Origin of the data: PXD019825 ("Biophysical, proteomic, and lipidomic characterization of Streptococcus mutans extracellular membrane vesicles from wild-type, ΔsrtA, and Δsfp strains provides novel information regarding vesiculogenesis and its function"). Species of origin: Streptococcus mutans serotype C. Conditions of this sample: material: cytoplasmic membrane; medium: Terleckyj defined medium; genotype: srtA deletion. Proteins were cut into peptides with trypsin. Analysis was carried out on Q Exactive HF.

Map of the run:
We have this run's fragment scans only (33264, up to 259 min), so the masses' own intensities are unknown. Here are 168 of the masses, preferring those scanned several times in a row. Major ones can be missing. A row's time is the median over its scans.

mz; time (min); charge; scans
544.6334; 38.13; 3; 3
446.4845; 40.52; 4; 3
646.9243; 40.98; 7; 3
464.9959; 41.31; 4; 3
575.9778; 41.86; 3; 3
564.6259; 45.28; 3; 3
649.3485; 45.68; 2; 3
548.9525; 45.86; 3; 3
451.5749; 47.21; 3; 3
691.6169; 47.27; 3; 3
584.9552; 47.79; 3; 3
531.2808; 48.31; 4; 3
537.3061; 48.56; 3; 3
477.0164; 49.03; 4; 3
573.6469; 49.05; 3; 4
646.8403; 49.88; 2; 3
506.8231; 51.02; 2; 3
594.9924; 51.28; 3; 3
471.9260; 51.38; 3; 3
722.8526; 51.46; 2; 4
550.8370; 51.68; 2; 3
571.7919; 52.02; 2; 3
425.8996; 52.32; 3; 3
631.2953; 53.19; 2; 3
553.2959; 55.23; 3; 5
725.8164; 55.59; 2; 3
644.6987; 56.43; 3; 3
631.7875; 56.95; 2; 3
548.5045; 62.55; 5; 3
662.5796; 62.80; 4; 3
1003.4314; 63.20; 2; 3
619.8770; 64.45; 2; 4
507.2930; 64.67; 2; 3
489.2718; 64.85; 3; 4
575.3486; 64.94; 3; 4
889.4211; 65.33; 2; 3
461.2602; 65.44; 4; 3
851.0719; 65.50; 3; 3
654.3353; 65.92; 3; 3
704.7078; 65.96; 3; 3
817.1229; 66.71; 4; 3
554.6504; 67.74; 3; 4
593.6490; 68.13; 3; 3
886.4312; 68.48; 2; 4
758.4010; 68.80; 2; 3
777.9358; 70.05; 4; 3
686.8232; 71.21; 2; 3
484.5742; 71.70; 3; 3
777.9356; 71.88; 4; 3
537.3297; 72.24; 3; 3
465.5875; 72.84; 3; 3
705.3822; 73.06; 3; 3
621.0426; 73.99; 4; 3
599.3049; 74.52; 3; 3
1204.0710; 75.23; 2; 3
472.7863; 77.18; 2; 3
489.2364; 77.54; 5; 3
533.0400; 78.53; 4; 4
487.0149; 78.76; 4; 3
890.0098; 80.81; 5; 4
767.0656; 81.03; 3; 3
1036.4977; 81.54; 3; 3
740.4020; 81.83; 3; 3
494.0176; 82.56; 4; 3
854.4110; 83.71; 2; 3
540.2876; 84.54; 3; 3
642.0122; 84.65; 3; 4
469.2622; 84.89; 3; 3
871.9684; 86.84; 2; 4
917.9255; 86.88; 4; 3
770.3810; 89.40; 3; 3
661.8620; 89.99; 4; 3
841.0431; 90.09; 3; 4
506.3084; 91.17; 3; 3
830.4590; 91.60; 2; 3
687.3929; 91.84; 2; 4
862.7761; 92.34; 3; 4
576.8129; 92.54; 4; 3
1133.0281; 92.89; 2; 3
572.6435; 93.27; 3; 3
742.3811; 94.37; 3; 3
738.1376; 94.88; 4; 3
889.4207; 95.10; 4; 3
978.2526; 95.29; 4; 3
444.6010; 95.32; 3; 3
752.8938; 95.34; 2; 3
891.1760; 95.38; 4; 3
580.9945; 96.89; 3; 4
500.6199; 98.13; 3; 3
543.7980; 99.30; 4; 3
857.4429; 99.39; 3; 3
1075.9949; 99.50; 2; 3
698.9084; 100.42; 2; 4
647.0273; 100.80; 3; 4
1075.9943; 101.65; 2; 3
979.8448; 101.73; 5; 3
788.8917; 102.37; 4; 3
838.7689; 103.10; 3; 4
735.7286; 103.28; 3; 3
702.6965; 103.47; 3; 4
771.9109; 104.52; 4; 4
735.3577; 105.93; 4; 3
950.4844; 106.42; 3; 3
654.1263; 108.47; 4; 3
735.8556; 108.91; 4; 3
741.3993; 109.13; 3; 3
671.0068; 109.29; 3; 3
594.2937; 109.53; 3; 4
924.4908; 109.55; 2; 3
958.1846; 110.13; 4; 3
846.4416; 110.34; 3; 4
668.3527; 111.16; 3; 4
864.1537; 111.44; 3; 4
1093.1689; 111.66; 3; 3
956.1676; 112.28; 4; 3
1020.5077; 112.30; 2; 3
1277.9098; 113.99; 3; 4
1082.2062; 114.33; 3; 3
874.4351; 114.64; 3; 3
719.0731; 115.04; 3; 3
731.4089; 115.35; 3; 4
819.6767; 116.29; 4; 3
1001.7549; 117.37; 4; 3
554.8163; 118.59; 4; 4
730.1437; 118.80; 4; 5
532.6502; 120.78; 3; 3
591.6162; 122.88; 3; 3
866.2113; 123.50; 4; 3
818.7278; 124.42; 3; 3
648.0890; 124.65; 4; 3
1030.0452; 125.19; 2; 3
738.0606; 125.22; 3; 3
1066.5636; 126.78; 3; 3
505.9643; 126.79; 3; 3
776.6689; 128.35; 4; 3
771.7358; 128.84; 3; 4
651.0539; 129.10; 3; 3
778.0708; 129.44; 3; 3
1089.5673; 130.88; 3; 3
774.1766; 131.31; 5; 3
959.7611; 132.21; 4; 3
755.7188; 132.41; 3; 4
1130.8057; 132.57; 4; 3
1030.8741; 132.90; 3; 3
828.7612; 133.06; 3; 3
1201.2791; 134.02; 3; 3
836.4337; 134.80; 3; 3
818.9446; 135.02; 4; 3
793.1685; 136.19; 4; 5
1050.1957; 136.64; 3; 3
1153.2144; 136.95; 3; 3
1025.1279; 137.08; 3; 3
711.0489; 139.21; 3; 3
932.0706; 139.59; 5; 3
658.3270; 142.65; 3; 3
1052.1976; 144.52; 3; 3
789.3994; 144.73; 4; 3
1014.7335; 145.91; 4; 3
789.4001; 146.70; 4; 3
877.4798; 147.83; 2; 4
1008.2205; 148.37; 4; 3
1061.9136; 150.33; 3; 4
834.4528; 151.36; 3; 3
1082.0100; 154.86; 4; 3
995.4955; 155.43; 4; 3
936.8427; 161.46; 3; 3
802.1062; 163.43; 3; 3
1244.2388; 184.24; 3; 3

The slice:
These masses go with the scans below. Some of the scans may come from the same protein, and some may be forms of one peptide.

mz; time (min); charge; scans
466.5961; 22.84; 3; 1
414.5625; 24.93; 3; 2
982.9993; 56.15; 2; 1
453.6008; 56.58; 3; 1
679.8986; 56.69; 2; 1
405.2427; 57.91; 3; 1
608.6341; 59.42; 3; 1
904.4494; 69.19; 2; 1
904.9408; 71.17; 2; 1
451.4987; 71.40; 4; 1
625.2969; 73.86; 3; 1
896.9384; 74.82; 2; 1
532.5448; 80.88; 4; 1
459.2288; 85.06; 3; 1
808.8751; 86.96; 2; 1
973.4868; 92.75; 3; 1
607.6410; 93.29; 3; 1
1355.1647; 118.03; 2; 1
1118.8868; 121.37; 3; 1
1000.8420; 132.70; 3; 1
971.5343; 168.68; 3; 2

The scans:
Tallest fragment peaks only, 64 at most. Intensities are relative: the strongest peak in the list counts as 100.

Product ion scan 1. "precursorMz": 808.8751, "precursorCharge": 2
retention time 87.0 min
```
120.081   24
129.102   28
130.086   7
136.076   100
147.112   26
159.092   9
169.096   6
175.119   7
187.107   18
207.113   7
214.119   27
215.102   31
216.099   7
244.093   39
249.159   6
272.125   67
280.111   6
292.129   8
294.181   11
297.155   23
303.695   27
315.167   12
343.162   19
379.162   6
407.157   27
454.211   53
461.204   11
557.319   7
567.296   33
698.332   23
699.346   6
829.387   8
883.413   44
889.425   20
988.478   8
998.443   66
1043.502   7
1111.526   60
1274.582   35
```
Leading candidate: VDGAYLDGQMLC(cam)FK
Reliability: 99%
Source protein: UDP-N-acetylmuramoylalanine--D-glutamate ligase (murD, Q8DVE3)
Ions assigned: 120.081: imm. F, 129.102: y1-H2O, 130.086: y1-NH3, 136.076: imm. Y, 147.112: y1, 187.107: a2, 215.102: b2, 244.093: internal-DGA, 272.125: b3, 292.129: internal-GAY, 294.181: y2, 315.167: a4, 343.162: b4, 407.157: internal-DGAY, 454.211: y3, 567.296: y4, 698.332: y5, 883.413: y7, 998.443: y8, 1111.526: y9, 1274.582: y10

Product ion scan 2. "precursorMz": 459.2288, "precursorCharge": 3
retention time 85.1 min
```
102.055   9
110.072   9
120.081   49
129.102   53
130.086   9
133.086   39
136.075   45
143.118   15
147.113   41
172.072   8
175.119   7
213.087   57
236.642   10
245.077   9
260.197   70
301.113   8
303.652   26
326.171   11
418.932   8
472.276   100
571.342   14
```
Leading candidate: GNEFDELVPDIK
Reliability: 99%
Source protein: UDP-N-acetylmuramoylalanine--D-glutamate ligase (murD, Q8DVE3)
Ions assigned: 102.055: imm. E, 120.081: imm. F, 129.102: y1-H2O, 130.086: y1-NH3, 147.113: y1, 172.072: b2, 213.087: internal-PD, 236.642: y4++, 245.077: internal-DE, 260.197: y2, 301.113: b3, 326.171: internal-PDI, 472.276: y4, 571.342: y5

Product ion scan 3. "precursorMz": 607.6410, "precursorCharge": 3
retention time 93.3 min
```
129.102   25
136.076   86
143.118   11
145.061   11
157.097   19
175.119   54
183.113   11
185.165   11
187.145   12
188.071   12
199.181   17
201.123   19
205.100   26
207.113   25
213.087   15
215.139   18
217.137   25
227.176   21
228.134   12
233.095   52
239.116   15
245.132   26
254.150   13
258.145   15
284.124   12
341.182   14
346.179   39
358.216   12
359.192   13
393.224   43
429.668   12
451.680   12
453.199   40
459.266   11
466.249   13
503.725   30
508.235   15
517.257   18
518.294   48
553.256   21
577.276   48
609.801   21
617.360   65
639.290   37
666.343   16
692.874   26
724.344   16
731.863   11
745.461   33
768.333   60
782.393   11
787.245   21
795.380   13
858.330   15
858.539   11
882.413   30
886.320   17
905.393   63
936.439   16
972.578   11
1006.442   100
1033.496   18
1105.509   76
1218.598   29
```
Leading candidate: SGLTMLIVTHEMDFAR
Reliability: 99%
Source protein: Amino acid ABC transporter ATP-binding protein (IGS65_006615, A0AAX1K0U5)
Ions assigned: 145.061: b2, 175.119: y1, 183.113: internal-VT-H2O, 187.145: internal-LT-CO, 199.181: internal-LI-CO, 201.123: internal-VT, 205.100: internal-TM-CO, 215.139: internal-LT, 217.137: internal-ML-CO, 227.176: internal-LI, 233.095: internal-TM, 239.116: internal-TH, 245.132: internal-ML, 258.145: b3, 341.182: b4-H2O, 346.179: internal-LTM, 358.216: internal-MLI, 359.192: b4, 393.224: y3, 453.199: y7++, 459.266: internal-LTML, 503.725: y8++, 553.256: y9++, 609.801: y10++, 639.290: y5, 666.343: y11++, 731.863: y12++, 768.333: y6, 782.393: y13++, 905.393: y7, 1006.442: y8, 1105.509: y9, 1218.598: y10

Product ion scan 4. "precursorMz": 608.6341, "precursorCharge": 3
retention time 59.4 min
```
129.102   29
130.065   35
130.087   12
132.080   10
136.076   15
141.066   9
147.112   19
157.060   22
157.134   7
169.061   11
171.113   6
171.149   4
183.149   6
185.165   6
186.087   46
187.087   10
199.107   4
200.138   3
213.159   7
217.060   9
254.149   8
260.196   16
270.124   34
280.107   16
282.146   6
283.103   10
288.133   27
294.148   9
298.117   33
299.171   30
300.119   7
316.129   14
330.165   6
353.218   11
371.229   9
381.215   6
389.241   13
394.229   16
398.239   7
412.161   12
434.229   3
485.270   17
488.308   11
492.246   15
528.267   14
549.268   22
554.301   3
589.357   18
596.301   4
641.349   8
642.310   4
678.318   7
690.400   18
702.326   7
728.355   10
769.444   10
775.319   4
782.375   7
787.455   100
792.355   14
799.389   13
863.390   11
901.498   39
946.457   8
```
Leading candidate: ANLVVSETFANEGPTM(ox)K
Reliability: 99%
Source protein: Large ribosomal subunit protein uL22 (rplV, Q8DS19)
Ions assigned: 129.102: y1-H2O, 130.087: y1-NH3, 147.112: y1, 169.061: b2-NH3, 186.087: b2, 282.146: b3-NH3, 294.148: y2, 299.171: b3, 381.215: b4-NH3, 398.239: b4, 485.270: y5-CH4SO, 492.246: y4, 549.268: y5, 678.318: y6, 728.355: y7-CH4SO, 792.355: y7, 799.389: y8-CH4SO, 863.390: y8, 946.457: y9-CH4SO

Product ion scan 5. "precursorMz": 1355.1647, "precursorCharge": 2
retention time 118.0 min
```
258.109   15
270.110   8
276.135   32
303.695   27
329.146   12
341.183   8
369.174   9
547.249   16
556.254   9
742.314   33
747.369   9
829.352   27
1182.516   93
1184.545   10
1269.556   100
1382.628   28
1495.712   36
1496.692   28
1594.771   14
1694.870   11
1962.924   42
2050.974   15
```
Leading candidate: IAFQEASPGDVVLLSPANASWDMYK
Reliability: 90%
Source protein: UDP-N-acetylmuramoylalanine--D-glutamate ligase (murD, Q8DVE3)
Ions assigned: 369.174: internal-PGDV, 556.254: y4, 742.314: y5, 747.369: b7, 829.352: y6, 1182.516: y10, 1269.556: y11, 1382.628: y12, 1495.712: y13, 1594.771: y14, 1962.924: y18

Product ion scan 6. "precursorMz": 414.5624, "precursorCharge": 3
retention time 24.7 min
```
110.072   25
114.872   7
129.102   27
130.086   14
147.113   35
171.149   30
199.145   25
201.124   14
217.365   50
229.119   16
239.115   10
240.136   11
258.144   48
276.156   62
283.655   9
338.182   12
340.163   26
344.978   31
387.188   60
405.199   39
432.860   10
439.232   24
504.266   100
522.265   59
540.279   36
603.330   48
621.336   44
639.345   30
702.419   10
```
Leading candidate: TTHVTVVVEEK
Reliability: 99%
Source protein: Large ribosomal subunit protein uL22 (rplV, Q8DS19)
Ions assigned: 110.072: imm. H, 129.102: y1-H2O, 130.086: y1-NH3, 147.113: y1, 171.149: internal-VV-CO, 199.145: internal-VV, 201.124: internal-VT, 229.119: internal-VE, 239.115: internal-TH, 258.144: y2-H2O, 276.156: y2, 338.182: internal-THV, 340.163: b3, 387.188: y3-H2O, 405.199: y3, 439.232: b4, 504.266: y4, 522.265: b5-H2O, 540.279: b5, 603.330: y5, 621.336: b6-H2O, 639.345: b6

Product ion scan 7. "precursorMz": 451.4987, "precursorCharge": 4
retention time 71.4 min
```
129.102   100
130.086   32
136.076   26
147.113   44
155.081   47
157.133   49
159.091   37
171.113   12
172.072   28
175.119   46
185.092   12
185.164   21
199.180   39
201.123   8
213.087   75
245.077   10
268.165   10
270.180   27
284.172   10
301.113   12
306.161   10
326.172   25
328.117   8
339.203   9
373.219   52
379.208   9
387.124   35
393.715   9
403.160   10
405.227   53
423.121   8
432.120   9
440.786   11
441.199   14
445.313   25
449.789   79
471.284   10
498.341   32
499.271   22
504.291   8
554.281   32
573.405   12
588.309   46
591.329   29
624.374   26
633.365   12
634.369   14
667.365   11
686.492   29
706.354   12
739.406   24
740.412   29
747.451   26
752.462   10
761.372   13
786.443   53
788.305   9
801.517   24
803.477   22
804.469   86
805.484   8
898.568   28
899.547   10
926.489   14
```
Leading candidate: GNEFDELVPDIKGLKK at M+1
Reliability: 99%
Source protein: UDP-N-acetylmuramoylalanine--D-glutamate ligase (murD, Q8DVE3)
Ions assigned: 129.102: y1-H2O, 130.086: y1-NH3, 147.113: y1, 172.072: b2, 301.113: b3, 440.786: y8-H2O++, 445.313: y4, 449.789: y8++, 573.405: y5, 686.492: y6, 788.305: b7-NH3, 801.517: y7, 898.568: y8

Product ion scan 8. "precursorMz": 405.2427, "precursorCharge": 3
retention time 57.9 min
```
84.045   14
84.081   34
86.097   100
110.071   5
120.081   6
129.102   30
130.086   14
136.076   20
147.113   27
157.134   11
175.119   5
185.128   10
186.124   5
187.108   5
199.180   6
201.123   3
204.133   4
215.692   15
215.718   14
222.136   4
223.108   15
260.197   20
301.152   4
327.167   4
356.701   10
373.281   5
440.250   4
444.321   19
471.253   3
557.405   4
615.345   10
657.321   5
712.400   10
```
Leading candidate: GKN(deam)VADAIAILK
Reliability: 95%
Source protein: Large ribosomal subunit protein uL22 (rplV, Q8DS19)
Ions assigned: 84.081: imm. K-NH3, 86.097: imm. L/I, 129.102: y1-H2O, 130.086: y1-NH3, 147.113: y1, 157.134: internal-AI-CO, 185.128: internal-AI, 186.124: b2, 260.197: y2, 301.152: b3, 373.281: y3, 444.321: y4, 471.253: b5, 557.405: y5, 657.321: b7

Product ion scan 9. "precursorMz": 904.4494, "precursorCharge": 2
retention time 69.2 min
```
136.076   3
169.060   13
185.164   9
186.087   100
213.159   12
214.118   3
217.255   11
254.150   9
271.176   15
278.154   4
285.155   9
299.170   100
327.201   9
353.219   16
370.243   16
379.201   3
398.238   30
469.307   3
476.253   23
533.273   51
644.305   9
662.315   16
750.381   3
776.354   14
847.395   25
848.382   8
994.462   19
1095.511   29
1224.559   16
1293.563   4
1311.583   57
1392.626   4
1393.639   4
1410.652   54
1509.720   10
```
Compared with scan 4, the neutral mass is about 16.00 Da lighter. Shared peaks include scan 4's b2, b3 and b4. Shifted by that mass: scan 4's y2 to 278.154, y4 to 476.253, y5 to 533.273, y6 to 662.315, y7 to 776.354.
Leading candidate: ANLVVSETFANEGPTMK
Reliability: 99%
Source protein: Large ribosomal subunit protein uL22 (rplV, Q8DS19)
Ions assigned: 169.060: b2-NH3, 185.164: internal-LV-CO, 186.087: b2, 213.159: internal-LV, 271.176: a3, 278.154: y2, 299.170: b3, 327.201: internal-NLV, 370.243: a4, 379.201: y3, 398.238: b4, 476.253: y4, 533.273: y5, 644.305: y6-H2O, 662.315: y6, 776.354: y7, 847.395: y8, 994.462: y9, 1095.511: y10, 1224.559: y11, 1293.563: y12-H2O, 1311.583: y12, 1410.652: y13, 1509.720: y14

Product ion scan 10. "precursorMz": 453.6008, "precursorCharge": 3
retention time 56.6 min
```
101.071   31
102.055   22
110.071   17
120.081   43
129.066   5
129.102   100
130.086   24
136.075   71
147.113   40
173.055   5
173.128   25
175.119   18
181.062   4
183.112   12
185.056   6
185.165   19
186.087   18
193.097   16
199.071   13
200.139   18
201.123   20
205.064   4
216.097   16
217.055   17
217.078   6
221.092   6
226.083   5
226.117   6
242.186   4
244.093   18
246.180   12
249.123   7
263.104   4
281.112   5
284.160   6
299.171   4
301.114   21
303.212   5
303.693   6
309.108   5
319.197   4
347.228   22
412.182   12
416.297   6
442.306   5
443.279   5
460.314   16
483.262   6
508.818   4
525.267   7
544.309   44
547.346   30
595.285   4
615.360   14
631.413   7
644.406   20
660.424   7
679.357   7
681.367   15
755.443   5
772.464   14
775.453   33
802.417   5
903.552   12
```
Leading candidate: NEVLKDISLTVK
Reliability: 99%
Source protein: Amino acid ABC transporter ATP-binding protein (IGS65_006615, A0AAX1K0U5)
Ions assigned: 102.055: imm. E, 129.102: y1-H2O, 130.086: y1-NH3, 147.113: y1, 216.097: a2, 226.083: b2-H2O, 244.093: b2, 246.180: y2, 284.160: b5-NH3++, 347.228: y3, 442.306: y4-H2O, 443.279: y4-NH3, 460.314: y4, 508.818: y9++, 547.346: y5, 660.424: y6, 775.453: y7, 903.552: y8
Probably mixed in: DGQVIGYLGQVHPQTAK [z=4] - 173.055: b2, 301.114: b3, 319.197: y3, 544.309: y5, 681.367: y6

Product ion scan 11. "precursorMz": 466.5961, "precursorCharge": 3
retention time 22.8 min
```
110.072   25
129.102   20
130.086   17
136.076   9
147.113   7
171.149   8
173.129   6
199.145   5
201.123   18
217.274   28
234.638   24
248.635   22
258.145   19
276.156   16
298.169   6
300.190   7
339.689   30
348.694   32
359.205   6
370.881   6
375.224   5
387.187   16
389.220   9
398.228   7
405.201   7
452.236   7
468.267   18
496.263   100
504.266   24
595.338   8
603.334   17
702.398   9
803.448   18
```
Compared with scan 6, the neutral mass is about 156.10 Da heavier. The peaks in common include scan 6's y1, y2, y3, y4 and y5. Moved by the same mass: that scan's b3 to 496.263 (b4 here), b4 to 595.338 (b5 here).
Leading candidate: RTTHVTVVVEEK
Reliability: 99%
Source protein: Large ribosomal subunit protein uL22 (rplV, Q8DS19)
Ions assigned: 110.072: imm. H, 129.102: y1-H2O, 130.086: y1-NH3, 147.113: y1, 171.149: internal-VV-CO, 173.129: internal-VT-CO, 199.145: internal-VV, 201.123: internal-VT, 248.635: b4++, 258.145: y2-H2O, 276.156: y2, 298.169: b5++, 300.190: internal-VTV, 339.689: b6-H2O++, 348.694: b6++, 359.205: b3, 387.187: y3-H2O, 389.220: b7-H2O++, 398.228: b7++, 405.201: y3, 468.267: a4, 496.263: b4, 504.266: y4, 595.338: b5, 603.334: y5, 702.398: y6, 803.448: y7

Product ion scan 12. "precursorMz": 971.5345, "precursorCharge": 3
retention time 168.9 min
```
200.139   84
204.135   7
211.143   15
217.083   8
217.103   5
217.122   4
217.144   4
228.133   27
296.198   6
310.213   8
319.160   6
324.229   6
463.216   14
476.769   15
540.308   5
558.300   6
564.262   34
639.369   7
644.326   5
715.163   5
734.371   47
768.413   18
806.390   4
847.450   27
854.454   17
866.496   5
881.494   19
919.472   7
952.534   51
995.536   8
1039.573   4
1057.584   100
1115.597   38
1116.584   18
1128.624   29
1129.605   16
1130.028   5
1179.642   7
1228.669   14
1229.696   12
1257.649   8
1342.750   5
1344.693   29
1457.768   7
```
Leading candidate: NIPVITEVELAYLISEAPIIGITGSN(deam)GK
Reliability: 98%
Source protein: UDP-N-acetylmuramoylalanine--D-glutamate ligase (murD, Q8DVE3)
Ions assigned: 200.139: a2, 204.135: y2, 211.143: internal-IP, 217.083: internal-SE, 228.133: b2, 310.213: internal-IPV, 319.160: y3, 324.229: internal-PII, 463.216: y5, 564.262: y6, 639.369: internal-PVITEV, 734.371: y8, 847.450: y9, 866.496: b8, 995.536: b9, 1039.573: y11-H2O, 1057.584: y11, 1128.624: y12, 1129.605: y22-NH3++, 1179.642: b11, 1257.649: y13, 1344.693: y14, 1457.768: y15

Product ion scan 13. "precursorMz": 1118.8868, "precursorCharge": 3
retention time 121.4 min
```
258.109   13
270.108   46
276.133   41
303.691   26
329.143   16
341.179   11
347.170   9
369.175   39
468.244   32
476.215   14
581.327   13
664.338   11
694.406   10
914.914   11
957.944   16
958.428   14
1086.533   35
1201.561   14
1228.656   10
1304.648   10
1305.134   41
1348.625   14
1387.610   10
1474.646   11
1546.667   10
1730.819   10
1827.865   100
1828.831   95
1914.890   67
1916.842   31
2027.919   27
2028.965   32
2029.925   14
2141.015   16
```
Against scan 5, the neutral mass is about 645.32 Da heavier. Shifted by that mass: that scan's y4 to 1201.561 (y9 here), y10 to 1827.865 (y15 here), y11 to 1914.890 (y16 here), y13 to 2141.015 (y18 here).
Leading candidate: IAFQEASPGDVVLLSPANASWDMYKNFEVR
Reliability: 90%
Source protein: UDP-N-acetylmuramoylalanine--D-glutamate ligase (murD, Q8DVE3)
Ions assigned: 270.108: internal-PGD, 329.143: internal-QEA, 347.170: internal-AFQ, 369.175: internal-PGDV, 468.244: internal-PGDVV, 476.215: internal-AFQE, 581.327: internal-PGDVVL, 664.338: y5, 957.944: y16++, 1086.533: y8, 1201.561: y9, 1304.648: y23++, 1730.819: y14, 1827.865: y15, 1914.890: y16, 2141.015: y18

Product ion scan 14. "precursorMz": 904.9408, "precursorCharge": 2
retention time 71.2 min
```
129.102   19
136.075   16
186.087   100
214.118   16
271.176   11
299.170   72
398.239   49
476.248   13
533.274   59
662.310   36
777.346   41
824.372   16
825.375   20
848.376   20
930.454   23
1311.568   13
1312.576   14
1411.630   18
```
Relative to scan 9, this peptide measures about 0.98 Da heavier. The peaks in common include that scan's b2, b3, b4, y4, y5 and y6. Shifted by that mass: scan 9's y7 to 777.346, y8 to 848.376, y12 to 1312.576, y13 to 1411.630.
Leading candidate: ANLVVSETFAN(deam)EGPTMK
Reliability: 98%
Source protein: Large ribosomal subunit protein uL22 (rplV, Q8DS19)
Ions assigned: 129.102: y1-H2O, 186.087: b2, 271.176: a3, 299.170: b3, 398.239: b4, 476.248: y4, 533.274: y5, 662.310: y6, 777.346: y7, 848.376: y8, 1312.576: y12, 1411.630: y13

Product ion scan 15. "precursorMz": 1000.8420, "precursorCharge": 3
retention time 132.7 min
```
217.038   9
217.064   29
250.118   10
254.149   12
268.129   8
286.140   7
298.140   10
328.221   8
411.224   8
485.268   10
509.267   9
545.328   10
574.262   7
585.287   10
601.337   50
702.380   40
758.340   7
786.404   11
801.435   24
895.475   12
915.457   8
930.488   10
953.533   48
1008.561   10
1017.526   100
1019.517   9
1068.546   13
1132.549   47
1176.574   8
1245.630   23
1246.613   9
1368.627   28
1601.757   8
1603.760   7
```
Leading candidate: ALSVNPEAILFDEPTSALDPEM(ox)VGEVLK
Reliability: 90%
Source protein: Amino acid ABC transporter ATP-binding protein (IGS65_006615, A0AAX1K0U5)
Ions assigned: 254.149: b3-H2O, 268.129: internal-PTS-H2O, 286.140: internal-PTS, 298.140: internal-PEA, 411.224: internal-PEAI, 485.268: b5, 509.267: y9++, 545.328: y5, 585.287: internal-PTSALD, 895.475: b9, 1008.561: b10, 1017.526: y9, 1068.546: y10-CH4SO, 1132.549: y10, 1245.630: y11

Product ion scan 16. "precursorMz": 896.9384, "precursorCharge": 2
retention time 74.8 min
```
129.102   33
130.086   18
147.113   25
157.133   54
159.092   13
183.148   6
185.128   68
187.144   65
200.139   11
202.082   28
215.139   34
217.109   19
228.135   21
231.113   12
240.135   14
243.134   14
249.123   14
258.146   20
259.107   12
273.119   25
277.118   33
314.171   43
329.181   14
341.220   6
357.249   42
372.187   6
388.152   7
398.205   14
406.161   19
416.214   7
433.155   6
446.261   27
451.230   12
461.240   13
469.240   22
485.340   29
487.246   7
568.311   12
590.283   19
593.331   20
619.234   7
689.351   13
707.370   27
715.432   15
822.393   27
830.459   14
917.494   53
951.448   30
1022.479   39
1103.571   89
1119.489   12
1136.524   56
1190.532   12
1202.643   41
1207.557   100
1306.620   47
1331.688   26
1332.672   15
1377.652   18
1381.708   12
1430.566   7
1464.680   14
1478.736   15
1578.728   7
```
Leading candidate: TLNSAVANAEN(deam)NFGLEK
Reliability: 95%
Source protein: Large ribosomal subunit protein uL22 (rplV, Q8DS19)
Ions assigned: 129.102: y1-H2O, 130.086: y1-NH3, 147.113: y1, 187.144: a2, 200.139: internal-LN-CO, 202.082: internal-NS, 215.139: b2, 228.135: internal-LN, 243.134: internal-LE, 258.146: y2-H2O, 273.119: internal-NSA, 329.181: b3, 372.187: internal-NSAV, 398.205: b4-H2O, 416.214: b4, 446.261: y4, 469.240: b5-H2O, 487.246: b5, 568.311: b6-H2O, 593.331: y5, 689.351: y6-H2O, 707.370: y6, 822.393: y7, 951.448: y8, 1022.479: y9, 1119.489: y10-NH3, 1136.524: y10, 1190.532: y11-NH3, 1207.557: y11, 1306.620: y12, 1377.652: y13, 1464.680: y14, 1578.728: y15

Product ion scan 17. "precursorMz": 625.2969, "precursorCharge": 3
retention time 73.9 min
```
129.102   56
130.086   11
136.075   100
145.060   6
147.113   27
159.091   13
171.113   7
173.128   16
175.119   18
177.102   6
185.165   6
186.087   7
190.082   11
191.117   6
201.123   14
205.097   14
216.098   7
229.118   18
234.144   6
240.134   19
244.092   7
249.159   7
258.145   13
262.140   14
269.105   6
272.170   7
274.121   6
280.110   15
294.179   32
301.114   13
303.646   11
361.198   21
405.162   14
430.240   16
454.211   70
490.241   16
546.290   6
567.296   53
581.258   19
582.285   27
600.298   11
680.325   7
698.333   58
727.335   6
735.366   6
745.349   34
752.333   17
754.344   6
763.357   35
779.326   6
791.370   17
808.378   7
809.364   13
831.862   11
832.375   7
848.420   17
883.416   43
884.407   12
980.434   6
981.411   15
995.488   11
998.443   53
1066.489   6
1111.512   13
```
Against scan 1, this peptide measures about 257.13 Da heavier. Shared peaks include that scan's y1, y2, y3, y4, y5, y7 and y8. Shifted by that mass: that scan's b4 to 600.298 (b6 here).
Leading candidate: EKVDGAYLDGQMLC(cam)FK
Reliability: 99%
Source protein: UDP-N-acetylmuramoylalanine--D-glutamate ligase (murD, Q8DVE3)
Ions assigned: 129.102: y1-H2O, 130.086: y1-NH3, 136.075: imm. Y, 147.113: y1, 186.087: internal-GQ, 201.123: internal-LD-CO, 229.118: internal-LD, 240.134: b2-H2O, 244.092: internal-DGA, 258.145: b2, 274.121: internal-LC(cam), 294.179: y2, 301.114: internal-DGQ, 405.162: internal-MLC(cam), 454.211: y3, 567.296: y4, 582.285: b6-H2O, 600.298: b6, 698.333: y5, 735.366: a7, 745.349: b7-H2O, 763.357: b7, 809.364: y6-NH3, 883.416: y7, 980.434: y8-H2O, 981.411: y8-NH3, 998.443: y8

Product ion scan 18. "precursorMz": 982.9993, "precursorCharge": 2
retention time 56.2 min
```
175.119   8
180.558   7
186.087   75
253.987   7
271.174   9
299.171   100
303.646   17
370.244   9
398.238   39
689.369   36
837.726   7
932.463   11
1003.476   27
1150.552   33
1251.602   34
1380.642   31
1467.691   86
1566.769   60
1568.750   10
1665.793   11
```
Leading candidate: ANLVVSETFANEGPTMKR at M+1
Reliability: 99%
Source protein: Large ribosomal subunit protein uL22 (rplV, Q8DS19)
Ions assigned: 175.119: y1, 186.087: b2, 271.174: a3, 299.171: b3, 370.244: a4, 398.238: b4, 689.369: y6, 932.463: y8, 1150.552: y10, 1251.602: y11, 1380.642: y12, 1467.691: y13, 1566.769: y14

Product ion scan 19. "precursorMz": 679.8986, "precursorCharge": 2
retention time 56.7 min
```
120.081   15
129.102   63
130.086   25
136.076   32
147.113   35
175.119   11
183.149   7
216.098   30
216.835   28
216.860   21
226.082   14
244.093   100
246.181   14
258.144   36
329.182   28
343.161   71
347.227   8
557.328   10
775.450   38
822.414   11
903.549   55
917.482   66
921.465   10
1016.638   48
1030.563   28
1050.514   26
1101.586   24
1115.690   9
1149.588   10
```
The same neutral mass as scan 10, at another charge and at about the same time. The peaks in common include that scan's b2, y1, y2, y3, y7 and y8.
Leading candidate: NEVLKDISLTVK
Reliability: 99%
Source protein: Amino acid ABC transporter ATP-binding protein (IGS65_006615, A0AAX1K0U5)
Ions assigned: 129.102: y1-H2O, 130.086: y1-NH3, 147.113: y1, 216.098: a2, 226.082: b2-H2O, 244.093: b2, 246.181: y2, 343.161: b3, 347.227: y3, 775.450: y7, 903.549: y8, 1016.638: y9, 1115.690: y10

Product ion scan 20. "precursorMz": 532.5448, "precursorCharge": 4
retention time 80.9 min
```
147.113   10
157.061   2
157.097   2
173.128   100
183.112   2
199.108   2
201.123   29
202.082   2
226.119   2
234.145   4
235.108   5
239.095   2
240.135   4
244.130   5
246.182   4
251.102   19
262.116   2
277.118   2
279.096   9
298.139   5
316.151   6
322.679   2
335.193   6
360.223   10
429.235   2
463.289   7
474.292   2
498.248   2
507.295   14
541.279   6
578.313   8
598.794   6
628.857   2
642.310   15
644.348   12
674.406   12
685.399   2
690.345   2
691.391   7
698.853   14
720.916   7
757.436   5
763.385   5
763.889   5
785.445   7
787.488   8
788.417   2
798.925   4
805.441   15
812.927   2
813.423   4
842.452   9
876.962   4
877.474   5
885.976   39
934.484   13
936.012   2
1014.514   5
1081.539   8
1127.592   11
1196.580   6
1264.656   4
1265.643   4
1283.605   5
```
Leading candidate: LSGVSNEAIRETLIHFGGVK
Reliability: 99%
Source protein: UDP-N-acetylmuramoylalanine--D-glutamate ligase (murD, Q8DVE3)
Ions assigned: 147.113: y1, 157.097: internal-GV, 173.128: a2, 183.112: b2-H2O, 201.123: b2, 202.082: internal-SN, 226.119: internal-SGV-H2O, 240.135: b3-H2O, 244.130: internal-SGV, 246.182: y2, 262.116: internal-FGG, 322.679: y6++, 360.223: y4, 507.295: y5, 628.857: y11++, 644.348: y6, 685.399: y12++, 720.916: y13++, 757.436: y7, 785.445: y14++, 842.452: y15++, 876.962: y16-H2O++, 877.474: y16-NH3++, 885.976: y16++
Probably mixed in: SILSDFENLDKTSK [z=3] - 234.145: y2, 335.193: y3, 463.289: y4, 578.313: y5, 805.441: y7, 934.484: y8, 1196.580: y10, 1283.605: y11

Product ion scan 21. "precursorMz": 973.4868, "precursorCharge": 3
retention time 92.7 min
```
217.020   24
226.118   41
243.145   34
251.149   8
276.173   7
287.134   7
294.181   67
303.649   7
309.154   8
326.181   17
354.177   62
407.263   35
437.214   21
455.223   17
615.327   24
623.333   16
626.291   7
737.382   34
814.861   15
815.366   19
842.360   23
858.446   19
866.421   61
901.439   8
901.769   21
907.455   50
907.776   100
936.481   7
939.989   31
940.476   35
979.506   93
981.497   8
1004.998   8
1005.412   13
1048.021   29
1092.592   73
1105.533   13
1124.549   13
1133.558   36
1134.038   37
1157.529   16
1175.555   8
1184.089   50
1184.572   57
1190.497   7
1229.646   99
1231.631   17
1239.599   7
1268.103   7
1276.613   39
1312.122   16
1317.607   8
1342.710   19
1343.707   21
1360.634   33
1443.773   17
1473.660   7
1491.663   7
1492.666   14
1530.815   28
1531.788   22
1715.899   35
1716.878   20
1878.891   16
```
Leading candidate: not identified

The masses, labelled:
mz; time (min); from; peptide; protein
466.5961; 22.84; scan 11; RTTHVTVVVEEK; rplV
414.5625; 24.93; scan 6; TTHVTVVVEEK; rplV
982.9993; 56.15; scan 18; ANLVVSETFANEGPTMKR at M+1; rplV
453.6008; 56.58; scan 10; NEVLKDISLTVK; Amino acid ABC transporter ATP-binding protein (A0AAX1K0U5)
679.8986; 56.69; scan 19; NEVLKDISLTVK; Amino acid ABC transporter ATP-binding protein (A0AAX1K0U5)
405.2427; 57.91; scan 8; GKN(deam)VADAIAILK; rplV
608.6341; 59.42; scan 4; ANLVVSETFANEGPTM(ox)K; rplV
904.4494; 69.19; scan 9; ANLVVSETFANEGPTMK; rplV
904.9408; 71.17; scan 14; ANLVVSETFAN(deam)EGPTMK; rplV
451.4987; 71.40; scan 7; GNEFDELVPDIKGLKK at M+1; murD
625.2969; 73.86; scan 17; EKVDGAYLDGQMLC(cam)FK; murD
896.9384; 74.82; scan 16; TLNSAVANAEN(deam)NFGLEK; rplV
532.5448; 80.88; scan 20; LSGVSNEAIRETLIHFGGVK; murD
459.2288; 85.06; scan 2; GNEFDELVPDIK; murD
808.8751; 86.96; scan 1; VDGAYLDGQMLC(cam)FK; murD
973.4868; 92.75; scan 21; unknown; -
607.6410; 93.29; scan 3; SGLTMLIVTHEMDFAR; Amino acid ABC transporter ATP-binding protein (A0AAX1K0U5)
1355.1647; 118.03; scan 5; IAFQEASPGDVVLLSPANASWDMYK; murD
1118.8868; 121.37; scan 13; IAFQEASPGDVVLLSPANASWDMYKNFEVR; murD
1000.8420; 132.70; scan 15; ALSVNPEAILFDEPTSALDPEM(ox)VGEVLK; Amino acid ABC transporter ATP-binding protein (A0AAX1K0U5)
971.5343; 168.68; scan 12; NIPVITEVELAYLISEAPIIGITGSN(deam)GK; murD

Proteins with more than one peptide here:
- Scans 1, 2, 5, 7, 12, 13, 17 and 20: 8 peptides of UDP-N-acetylmuramoylalanine--D-glutamate ligase (murD, Q8DVE3). These scans cover residues 96-123, 247-262, 292-311, 359-374 and 408-437 of its 451 residues.
- Scans 3, 10, 15 and 19: 3 peptides of Amino acid ABC transporter ATP-binding protein (IGS65_006615, A0AAX1K0U5). These scans cover residues 18-29, 155-182 and 190-205 of its 246 residues.
- Scans 4, 6, 8, 9, 11, 14, 16 and 18: 6 peptides of Large ribosomal subunit protein uL22 (rplV, Q8DS19). These scans cover residues 30-41, 54-88 and 103-114 of its 114 residues.